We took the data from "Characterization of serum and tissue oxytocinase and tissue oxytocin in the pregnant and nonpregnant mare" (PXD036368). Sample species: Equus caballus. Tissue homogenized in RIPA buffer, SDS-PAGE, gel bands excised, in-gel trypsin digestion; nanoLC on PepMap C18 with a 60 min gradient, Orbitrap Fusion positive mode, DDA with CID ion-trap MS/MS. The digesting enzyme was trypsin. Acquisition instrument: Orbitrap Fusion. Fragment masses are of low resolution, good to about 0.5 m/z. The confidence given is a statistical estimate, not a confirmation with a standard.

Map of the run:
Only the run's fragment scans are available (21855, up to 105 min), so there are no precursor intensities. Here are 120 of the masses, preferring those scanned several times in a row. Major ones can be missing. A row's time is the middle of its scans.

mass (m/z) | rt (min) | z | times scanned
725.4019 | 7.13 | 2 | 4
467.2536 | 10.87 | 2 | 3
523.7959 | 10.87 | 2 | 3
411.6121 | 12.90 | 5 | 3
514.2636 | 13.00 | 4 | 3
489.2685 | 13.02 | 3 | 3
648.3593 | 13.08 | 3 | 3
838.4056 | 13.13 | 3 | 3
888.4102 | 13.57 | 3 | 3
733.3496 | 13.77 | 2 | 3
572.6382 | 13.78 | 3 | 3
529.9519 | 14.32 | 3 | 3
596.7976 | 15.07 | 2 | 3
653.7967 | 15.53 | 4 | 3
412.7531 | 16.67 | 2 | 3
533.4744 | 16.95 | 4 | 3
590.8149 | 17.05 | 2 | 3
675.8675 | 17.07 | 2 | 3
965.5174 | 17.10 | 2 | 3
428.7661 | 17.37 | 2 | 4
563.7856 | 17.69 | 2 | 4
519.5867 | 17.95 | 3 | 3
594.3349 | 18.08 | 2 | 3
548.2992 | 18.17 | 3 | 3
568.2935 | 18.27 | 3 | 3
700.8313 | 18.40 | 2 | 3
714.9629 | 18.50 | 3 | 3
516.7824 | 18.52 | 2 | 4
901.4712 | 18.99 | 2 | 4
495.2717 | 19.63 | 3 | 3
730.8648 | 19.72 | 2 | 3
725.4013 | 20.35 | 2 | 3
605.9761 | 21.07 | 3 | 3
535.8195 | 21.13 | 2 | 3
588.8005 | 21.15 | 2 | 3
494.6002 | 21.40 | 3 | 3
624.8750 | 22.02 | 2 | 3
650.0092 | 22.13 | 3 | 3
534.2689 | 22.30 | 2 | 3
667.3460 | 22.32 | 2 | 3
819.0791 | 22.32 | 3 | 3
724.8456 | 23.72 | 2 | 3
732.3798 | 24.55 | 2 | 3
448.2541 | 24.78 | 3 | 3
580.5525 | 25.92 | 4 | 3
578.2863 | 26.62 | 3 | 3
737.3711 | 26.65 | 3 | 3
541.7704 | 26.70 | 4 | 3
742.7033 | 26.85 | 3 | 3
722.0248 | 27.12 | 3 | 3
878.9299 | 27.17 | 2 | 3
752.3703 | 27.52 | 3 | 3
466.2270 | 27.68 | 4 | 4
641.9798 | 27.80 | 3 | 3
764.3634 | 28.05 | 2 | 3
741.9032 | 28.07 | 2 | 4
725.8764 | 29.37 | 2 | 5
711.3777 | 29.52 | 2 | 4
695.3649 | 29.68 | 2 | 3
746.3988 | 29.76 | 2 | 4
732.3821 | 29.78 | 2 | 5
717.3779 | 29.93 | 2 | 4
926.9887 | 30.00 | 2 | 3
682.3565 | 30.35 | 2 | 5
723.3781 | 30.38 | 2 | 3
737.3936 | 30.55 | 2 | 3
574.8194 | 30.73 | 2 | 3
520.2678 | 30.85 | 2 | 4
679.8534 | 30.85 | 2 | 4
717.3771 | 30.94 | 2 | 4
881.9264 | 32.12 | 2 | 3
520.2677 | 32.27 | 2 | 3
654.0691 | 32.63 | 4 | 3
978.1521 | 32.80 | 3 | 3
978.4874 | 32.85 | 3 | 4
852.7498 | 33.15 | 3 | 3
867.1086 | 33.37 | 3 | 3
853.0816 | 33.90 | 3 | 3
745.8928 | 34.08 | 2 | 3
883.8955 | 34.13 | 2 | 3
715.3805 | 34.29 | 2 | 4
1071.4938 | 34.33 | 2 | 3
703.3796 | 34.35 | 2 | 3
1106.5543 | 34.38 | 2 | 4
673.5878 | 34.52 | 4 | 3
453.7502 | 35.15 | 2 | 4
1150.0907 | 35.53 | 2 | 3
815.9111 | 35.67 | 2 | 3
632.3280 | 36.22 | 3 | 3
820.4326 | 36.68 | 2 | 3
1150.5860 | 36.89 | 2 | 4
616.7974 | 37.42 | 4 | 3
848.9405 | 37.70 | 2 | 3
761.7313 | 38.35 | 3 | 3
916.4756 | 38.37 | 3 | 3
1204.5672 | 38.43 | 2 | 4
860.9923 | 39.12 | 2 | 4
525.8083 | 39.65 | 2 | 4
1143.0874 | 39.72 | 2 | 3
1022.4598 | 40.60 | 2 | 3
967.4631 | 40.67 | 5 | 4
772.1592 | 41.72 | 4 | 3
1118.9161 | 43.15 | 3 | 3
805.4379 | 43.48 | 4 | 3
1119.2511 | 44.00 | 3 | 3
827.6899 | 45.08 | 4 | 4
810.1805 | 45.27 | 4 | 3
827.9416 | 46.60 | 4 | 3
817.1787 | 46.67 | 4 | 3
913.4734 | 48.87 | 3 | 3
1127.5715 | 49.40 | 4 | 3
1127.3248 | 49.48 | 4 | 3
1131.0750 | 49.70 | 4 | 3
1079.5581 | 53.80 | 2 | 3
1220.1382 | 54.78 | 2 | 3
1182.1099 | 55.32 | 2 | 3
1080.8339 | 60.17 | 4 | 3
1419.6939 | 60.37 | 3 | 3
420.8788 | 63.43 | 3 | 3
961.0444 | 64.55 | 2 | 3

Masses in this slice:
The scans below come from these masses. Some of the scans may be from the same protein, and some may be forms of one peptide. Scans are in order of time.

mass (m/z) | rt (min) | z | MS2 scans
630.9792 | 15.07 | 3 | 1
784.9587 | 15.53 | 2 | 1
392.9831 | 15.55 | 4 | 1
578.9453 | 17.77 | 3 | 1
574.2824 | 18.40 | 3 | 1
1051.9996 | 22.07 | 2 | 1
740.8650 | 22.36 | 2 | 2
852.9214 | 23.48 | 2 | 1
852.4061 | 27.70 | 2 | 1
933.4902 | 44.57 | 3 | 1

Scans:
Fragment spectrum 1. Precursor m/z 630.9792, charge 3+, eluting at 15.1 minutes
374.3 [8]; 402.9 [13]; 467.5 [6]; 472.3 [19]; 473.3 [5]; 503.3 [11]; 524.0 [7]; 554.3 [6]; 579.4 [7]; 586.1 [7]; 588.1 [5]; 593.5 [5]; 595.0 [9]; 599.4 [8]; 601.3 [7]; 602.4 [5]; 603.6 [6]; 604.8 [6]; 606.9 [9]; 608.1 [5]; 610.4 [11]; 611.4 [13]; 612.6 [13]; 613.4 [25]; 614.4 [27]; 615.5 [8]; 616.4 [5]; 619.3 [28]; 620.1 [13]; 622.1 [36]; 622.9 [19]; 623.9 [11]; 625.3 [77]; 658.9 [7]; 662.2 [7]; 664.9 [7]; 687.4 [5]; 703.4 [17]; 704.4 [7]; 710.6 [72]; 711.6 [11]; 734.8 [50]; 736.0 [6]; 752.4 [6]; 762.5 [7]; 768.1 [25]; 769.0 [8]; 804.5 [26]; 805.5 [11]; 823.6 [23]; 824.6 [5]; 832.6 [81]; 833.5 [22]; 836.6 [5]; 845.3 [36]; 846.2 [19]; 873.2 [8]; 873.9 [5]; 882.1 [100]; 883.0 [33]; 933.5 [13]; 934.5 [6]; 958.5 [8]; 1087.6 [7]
Marked peaks: 374.3 y(3) | 503.3 y(4) | 703.4 y(6) | 804.5 y(7) | 933.5 y(8) | 467.5 y(8)^2+ | 524.0 y(9)^2+ | 710.6 y(13)^2+ | 768.1 y(14)^2+ | 832.6 y(15)^2+ | 882.1 y(16)^2+ | 472.3 b(4) | 845.3 b(8) | 958.5 b(9) | 1087.6 b(10) | 614.4 y(5)-H2O | 610.4 b(6)-H2O | 611.4 b(6)-NH3 | 402.9 y(7)^2+ or y(10)^3+ | 595.0 b(11)^2+ or y(10)-H2O^2+ | 625.3 precursor-H2O^3+ | 473.3 b(4) M+1 | 615.5 y(5)-H2O M+1 | 704.4 y(6) M+1 | 805.5 y(7) M+1 | 846.2 b(8) M+1 | 934.5 y(8) M+1
Peptide candidates:
1. KVEDGVGC(+57.02)LETAEEAKR	0.99

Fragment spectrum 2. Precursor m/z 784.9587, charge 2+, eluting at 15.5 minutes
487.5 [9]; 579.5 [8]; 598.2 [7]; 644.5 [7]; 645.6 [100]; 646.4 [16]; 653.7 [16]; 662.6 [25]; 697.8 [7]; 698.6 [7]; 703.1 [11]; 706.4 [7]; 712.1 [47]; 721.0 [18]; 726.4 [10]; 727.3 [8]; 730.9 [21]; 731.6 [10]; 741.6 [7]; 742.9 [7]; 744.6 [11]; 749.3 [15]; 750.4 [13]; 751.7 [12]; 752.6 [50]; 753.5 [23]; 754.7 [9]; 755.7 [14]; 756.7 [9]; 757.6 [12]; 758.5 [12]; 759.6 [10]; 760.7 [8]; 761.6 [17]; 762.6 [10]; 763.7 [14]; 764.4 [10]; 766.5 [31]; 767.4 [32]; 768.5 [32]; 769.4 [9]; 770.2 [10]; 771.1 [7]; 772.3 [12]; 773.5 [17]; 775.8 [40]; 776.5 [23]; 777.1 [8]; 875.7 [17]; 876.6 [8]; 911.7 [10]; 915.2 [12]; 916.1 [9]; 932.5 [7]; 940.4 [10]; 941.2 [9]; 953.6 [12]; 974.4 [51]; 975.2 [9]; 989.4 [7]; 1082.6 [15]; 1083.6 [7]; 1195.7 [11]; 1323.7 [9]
Marked peaks: 487.5 y(4) | 744.6 y(6) | 721.0 y(12)^2+ | 953.6 b(8) | 1082.6 b(9) | 1195.7 b(10) | 1323.7 b(11) | 726.4 y(6)-H2O | 712.1 b(12)^2+ or y(12)-H2O^2+ | 775.8 precursor-H2O^2+ | 1083.6 b(9) M+1
Peptide candidates:
1. KRVEAQLQELQVK	0.99

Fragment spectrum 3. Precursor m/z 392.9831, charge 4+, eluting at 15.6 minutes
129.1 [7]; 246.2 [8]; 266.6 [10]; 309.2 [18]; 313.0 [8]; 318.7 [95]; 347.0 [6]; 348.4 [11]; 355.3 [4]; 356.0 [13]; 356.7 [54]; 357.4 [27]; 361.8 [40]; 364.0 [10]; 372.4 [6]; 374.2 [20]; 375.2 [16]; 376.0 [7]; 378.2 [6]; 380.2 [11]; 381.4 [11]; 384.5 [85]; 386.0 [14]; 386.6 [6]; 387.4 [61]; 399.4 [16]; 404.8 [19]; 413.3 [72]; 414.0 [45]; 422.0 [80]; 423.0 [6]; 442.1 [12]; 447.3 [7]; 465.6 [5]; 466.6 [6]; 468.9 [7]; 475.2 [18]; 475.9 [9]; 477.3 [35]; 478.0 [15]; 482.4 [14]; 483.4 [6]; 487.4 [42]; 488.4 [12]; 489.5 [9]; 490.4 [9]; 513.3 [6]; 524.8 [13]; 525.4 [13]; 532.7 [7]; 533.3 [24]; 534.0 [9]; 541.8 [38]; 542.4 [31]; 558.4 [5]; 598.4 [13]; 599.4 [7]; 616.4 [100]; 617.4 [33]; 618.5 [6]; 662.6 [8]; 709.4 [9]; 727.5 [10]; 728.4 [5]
Marked peaks: 246.2 y(2) | 374.2 y(3) | 487.4 y(4) | 616.4 y(5) | 384.5 b(3) | 513.3 b(4) | 356.7 b(6)^2+ | 413.3 b(7)^2+ | 477.3 b(8)^2+ | 318.7 b(8)^3+ | 541.8 b(9)^2+ | 361.8 b(9)^3+ | 662.6 b(11)^2+ | 475.2 b(12)^3+ or y(12)-H2O^3+ | 598.4 b(10)^2+ or y(5)-H2O | 488.4 y(4) M+1 | 617.4 y(5) M+1
Peptide candidates:
1. KRVEAQLQELQVK	0.99

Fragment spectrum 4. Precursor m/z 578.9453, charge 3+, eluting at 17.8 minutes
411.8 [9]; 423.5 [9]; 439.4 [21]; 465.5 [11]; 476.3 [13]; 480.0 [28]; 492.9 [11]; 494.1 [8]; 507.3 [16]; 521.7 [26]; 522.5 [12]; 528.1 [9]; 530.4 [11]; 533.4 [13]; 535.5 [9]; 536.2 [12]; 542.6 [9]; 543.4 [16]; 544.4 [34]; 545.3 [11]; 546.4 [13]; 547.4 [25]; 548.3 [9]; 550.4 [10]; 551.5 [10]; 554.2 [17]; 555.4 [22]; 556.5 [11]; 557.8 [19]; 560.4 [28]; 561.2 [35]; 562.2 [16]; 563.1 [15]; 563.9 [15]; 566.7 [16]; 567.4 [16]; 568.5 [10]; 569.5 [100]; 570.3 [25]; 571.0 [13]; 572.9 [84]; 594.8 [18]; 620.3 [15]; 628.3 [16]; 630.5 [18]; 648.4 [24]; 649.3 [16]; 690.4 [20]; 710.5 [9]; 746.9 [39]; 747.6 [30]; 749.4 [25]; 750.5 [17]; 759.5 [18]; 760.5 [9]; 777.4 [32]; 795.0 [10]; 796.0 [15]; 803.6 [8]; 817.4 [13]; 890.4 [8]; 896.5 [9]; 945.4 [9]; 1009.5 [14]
Against scan 1, this peptide measures about 156.10 Da lighter. Moved by the same mass: scan 1's y(6) to 547.4 (y(5) here), y(7) to 648.4 (y(6) here), y(8) to 777.4 (y(7) here).
Marked peaks: 476.3 y(4) | 547.4 y(5) | 648.4 y(6) | 777.4 y(7) | 890.4 y(8) | 554.2 y(10)^2+ | 628.3 b(6) | 423.5 b(8)^2+ | 480.0 b(9)^2+ | 544.4 b(10)^2+ | 594.8 b(11)^2+ or y(11)-H2O^2+ | 795.0 b(15)^2+ or y(15)-H2O^2+ | 572.9 precursor-H2O^3+ | 548.3 y(5) M+1
Peptide candidates:
1. KVEDGVGC(+57.02)LETAEEAK	0.99

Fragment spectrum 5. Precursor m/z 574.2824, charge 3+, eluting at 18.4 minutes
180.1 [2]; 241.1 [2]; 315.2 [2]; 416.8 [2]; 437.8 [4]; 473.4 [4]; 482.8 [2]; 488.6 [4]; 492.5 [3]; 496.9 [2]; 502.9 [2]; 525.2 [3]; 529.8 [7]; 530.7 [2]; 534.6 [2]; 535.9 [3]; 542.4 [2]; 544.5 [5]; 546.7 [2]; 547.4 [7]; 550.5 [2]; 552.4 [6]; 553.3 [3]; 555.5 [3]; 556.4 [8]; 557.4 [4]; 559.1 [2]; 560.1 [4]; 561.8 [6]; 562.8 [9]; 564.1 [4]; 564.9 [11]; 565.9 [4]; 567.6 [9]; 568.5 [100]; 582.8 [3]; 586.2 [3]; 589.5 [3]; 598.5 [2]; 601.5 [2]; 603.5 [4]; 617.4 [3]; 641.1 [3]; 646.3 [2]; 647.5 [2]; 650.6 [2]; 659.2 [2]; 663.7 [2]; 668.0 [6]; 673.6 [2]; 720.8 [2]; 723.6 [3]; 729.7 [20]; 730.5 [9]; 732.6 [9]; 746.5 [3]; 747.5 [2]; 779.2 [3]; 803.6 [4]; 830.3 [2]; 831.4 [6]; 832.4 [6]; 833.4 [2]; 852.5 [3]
Marked peaks: 746.5 y(6) | 437.8 y(7)^2+ | 473.4 y(8)^2+ | 529.8 y(9)^2+ | 603.5 y(10)^2+ | 668.0 y(11)^2+ | 732.6 y(12)^2+ | 241.1 b(2)-NH3 | 729.7 b(12)-H2O^2+ or b(12)-NH3^2+ | 568.5 precursor-H2O^3+ | 747.5 y(6) M+1
Peptide candidates:
1. QEEEM(+15.99)IAKEEELVK	0.99

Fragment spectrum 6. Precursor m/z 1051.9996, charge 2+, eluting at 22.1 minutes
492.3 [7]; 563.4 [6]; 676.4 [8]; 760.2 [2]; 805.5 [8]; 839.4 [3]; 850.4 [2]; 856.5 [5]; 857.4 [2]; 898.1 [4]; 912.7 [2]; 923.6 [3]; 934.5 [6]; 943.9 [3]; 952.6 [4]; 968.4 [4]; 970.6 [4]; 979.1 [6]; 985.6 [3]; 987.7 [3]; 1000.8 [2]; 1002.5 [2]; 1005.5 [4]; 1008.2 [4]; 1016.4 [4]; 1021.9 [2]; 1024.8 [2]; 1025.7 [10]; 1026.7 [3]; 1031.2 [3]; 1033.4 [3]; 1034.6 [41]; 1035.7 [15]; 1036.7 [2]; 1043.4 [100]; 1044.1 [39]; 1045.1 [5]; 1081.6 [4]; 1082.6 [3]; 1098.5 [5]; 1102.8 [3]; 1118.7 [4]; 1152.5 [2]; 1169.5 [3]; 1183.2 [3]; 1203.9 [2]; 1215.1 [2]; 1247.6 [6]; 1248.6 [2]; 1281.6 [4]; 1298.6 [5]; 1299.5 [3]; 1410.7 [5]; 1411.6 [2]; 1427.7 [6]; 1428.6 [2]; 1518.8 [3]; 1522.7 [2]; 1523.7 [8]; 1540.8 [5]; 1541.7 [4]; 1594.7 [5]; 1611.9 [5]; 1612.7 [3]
Marked peaks: 492.3 y(5) | 563.4 y(6) | 676.4 y(7) | 805.5 y(8) | 934.5 y(9) | 1005.5 y(10) | 1118.7 y(11) | 1247.6 y(12) | 1518.8 y(14) | 952.6 y(17)^2+ | 856.5 b(7) | 985.6 b(8) | 1098.5 b(9) | 1169.5 b(10) | 1298.6 b(11) | 1427.7 b(12) | 1540.8 b(13) | 1611.9 b(14) | 839.4 b(7)-NH3 | 968.4 b(8)-NH3 | 1081.6 b(9)-NH3 | 1152.5 b(10)-NH3 | 1281.6 b(11)-NH3 | 1410.7 b(12)-NH3 | 1522.7 b(13)-H2O | 1523.7 b(13)-NH3 | 1594.7 b(14)-NH3 | 1043.4 precursor-H2O^2+ | 857.4 b(7) M+1 | 1082.6 b(9)-NH3 M+1 | 1248.6 y(12) M+1 | 1299.5 b(11) M+1 | 1411.6 b(12)-NH3 M+1 | 1428.6 b(12) M+1 | 1541.7 b(13) M+1 | 1612.7 b(14) M+1
Peptide candidates:
1. QAQQERDELAEEIANSSGK	0.99

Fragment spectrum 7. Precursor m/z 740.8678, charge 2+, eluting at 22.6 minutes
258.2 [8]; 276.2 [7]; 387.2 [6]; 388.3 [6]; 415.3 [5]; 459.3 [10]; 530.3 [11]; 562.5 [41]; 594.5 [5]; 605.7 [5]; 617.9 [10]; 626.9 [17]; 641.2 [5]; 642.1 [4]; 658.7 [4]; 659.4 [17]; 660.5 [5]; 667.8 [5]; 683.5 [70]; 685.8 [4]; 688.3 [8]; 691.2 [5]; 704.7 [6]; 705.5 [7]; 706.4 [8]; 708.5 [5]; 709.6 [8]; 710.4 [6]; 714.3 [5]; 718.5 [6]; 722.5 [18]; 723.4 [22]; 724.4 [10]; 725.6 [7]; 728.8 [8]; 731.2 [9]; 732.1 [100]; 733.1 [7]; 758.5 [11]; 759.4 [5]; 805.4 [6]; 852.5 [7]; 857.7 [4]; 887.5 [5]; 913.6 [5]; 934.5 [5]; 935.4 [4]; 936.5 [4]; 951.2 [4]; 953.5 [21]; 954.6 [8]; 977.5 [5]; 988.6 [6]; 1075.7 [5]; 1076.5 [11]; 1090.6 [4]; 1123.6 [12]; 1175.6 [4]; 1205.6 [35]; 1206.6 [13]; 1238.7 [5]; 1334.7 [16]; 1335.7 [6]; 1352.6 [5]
Marked peaks: 276.2 y(2) | 852.5 y(6) | 953.5 y(7) | 1123.6 y(9) | 562.5 y(9)^2+ | 626.9 y(10)^2+ | 683.5 y(11)^2+ | 415.3 b(4) | 913.6 b(8) | 1076.5 b(9) | 1205.6 b(10) | 1334.7 b(11) | 258.2 y(2)-H2O | 388.3 y(3)-NH3 | 706.4 y(5)-H2O | 617.9 y(10)-H2O^2+ | 732.1 precursor-H2O^2+ | 954.6 y(7) M+1 | 1206.6 b(10) M+1 | 1335.7 b(11) M+1
Peptide candidates:
1. DLEGLTQRYEEK	0.99

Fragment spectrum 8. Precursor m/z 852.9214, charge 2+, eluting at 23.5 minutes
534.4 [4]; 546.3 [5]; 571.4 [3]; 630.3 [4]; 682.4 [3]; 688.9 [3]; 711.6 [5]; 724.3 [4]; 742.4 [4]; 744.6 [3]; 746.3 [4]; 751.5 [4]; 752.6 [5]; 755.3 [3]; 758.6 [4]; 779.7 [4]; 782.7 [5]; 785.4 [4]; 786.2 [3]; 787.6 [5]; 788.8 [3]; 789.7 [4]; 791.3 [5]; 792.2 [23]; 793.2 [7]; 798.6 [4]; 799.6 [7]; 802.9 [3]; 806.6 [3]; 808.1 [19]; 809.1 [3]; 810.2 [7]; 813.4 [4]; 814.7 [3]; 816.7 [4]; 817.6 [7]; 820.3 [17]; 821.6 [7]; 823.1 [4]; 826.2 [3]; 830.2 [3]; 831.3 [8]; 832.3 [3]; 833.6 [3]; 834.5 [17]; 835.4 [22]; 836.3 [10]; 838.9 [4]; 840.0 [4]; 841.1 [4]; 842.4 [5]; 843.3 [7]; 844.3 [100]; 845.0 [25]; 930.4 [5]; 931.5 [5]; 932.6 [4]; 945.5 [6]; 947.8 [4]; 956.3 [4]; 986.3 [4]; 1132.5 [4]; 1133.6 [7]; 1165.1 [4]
Marked peaks: 746.3 y(6) | 945.5 y(8) | 831.3 b(7) | 630.3 b(5)-NH3 | 742.4 b(6)-H2O | 813.4 b(7)-H2O | 844.3 precursor-H2O^2+ | 832.3 b(7) M+1
Peptide candidates:
1. QEEEMIAKEEELVK	0.90

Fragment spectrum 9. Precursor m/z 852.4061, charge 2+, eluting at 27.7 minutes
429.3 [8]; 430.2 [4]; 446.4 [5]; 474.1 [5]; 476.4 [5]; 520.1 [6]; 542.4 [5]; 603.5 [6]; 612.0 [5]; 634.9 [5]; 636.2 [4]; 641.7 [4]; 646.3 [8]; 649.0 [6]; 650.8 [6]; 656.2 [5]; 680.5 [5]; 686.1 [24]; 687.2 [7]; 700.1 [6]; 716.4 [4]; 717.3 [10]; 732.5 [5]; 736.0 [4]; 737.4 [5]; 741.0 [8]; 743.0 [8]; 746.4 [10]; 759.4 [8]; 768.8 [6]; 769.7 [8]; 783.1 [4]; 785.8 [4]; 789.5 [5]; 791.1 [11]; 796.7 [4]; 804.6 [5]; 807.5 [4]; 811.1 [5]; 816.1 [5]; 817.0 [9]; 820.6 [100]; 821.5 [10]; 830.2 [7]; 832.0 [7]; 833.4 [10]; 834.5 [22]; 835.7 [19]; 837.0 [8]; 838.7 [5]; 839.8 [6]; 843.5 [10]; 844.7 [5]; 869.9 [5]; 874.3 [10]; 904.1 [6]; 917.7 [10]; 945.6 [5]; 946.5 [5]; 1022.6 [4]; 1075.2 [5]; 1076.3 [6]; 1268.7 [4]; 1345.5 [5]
Marked peaks: 746.4 y(6) | 874.3 y(7) | 945.6 y(8) | 646.3 b(5) | 759.4 b(6) | 830.2 b(7) | 1345.5 b(11) | 741.0 b(6)-H2O | 843.5 precursor-H2O^2+
Peptide candidates:
1. (-17.03)-QEEEM(+15.99)IAKEEELVK	0.90

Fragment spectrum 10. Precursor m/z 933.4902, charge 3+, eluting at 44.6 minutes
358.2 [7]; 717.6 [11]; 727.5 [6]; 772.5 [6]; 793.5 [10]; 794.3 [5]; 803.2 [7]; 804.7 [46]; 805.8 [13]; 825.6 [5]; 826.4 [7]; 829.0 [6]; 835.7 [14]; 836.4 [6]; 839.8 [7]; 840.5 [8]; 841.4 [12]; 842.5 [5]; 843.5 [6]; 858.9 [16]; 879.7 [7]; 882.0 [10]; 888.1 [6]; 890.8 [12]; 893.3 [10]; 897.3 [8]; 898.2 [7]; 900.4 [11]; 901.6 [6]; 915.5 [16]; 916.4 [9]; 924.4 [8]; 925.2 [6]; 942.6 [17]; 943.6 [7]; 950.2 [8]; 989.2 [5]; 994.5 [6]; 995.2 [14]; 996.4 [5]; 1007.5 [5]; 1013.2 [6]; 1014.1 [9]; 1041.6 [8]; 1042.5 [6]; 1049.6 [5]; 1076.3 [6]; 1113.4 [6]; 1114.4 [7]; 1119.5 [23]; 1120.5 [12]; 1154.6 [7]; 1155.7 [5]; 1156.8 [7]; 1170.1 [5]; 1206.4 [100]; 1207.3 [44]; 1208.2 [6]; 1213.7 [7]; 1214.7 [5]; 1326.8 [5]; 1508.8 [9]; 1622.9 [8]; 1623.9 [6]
Marked peaks: 772.5 y(7) | 900.4 y(8) | 1213.7 y(11) | 793.5 b(14)^2+ | 829.0 b(15)^2+ | 893.3 b(16)^2+ | 950.2 b(17)^2+ | 1014.1 b(18)^2+ | 1049.6 b(19)^2+ | 1170.1 b(21)^2+ | 901.6 y(8) M+1 | 1214.7 y(11) M+1
Peptide candidates:
1. RKLEGDSTDLNDQIAELQAQIAELK	0.99

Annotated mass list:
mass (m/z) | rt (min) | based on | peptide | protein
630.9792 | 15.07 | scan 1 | KVEDGVGC(+57.02)LETAEEAKR | MYH9
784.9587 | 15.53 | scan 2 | KRVEAQLQELQVK | MYH9
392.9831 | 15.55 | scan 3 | KRVEAQLQELQVK | MYH9
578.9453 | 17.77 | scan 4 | KVEDGVGC(+57.02)LETAEEAK | MYH9
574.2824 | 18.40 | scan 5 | QEEEM(+15.99)IAKEEELVK | MYH9
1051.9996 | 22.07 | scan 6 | QAQQERDELAEEIANSSGK | MYH9
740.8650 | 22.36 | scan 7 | DLEGLTQRYEEK | MYH9
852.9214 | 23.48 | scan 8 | QEEEMIAKEEELVK | MYH9
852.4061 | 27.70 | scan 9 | (-17.03)-QEEEM(+15.99)IAKEEELVK | MYH9
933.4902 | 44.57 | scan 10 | RKLEGDSTDLNDQIAELQAQIAELK | MYH9

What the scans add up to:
- Scans 1, 2, 3, 4, 5, 6, 7, 8, 9 and 10: 7 peptides of Myosin-9 (MYH9, F6X485). These scans cover residues 864-877, 1072-1096, 1269-1281, 1393-1409, 1414-1425 and 1719-1737 of its 1981 residues.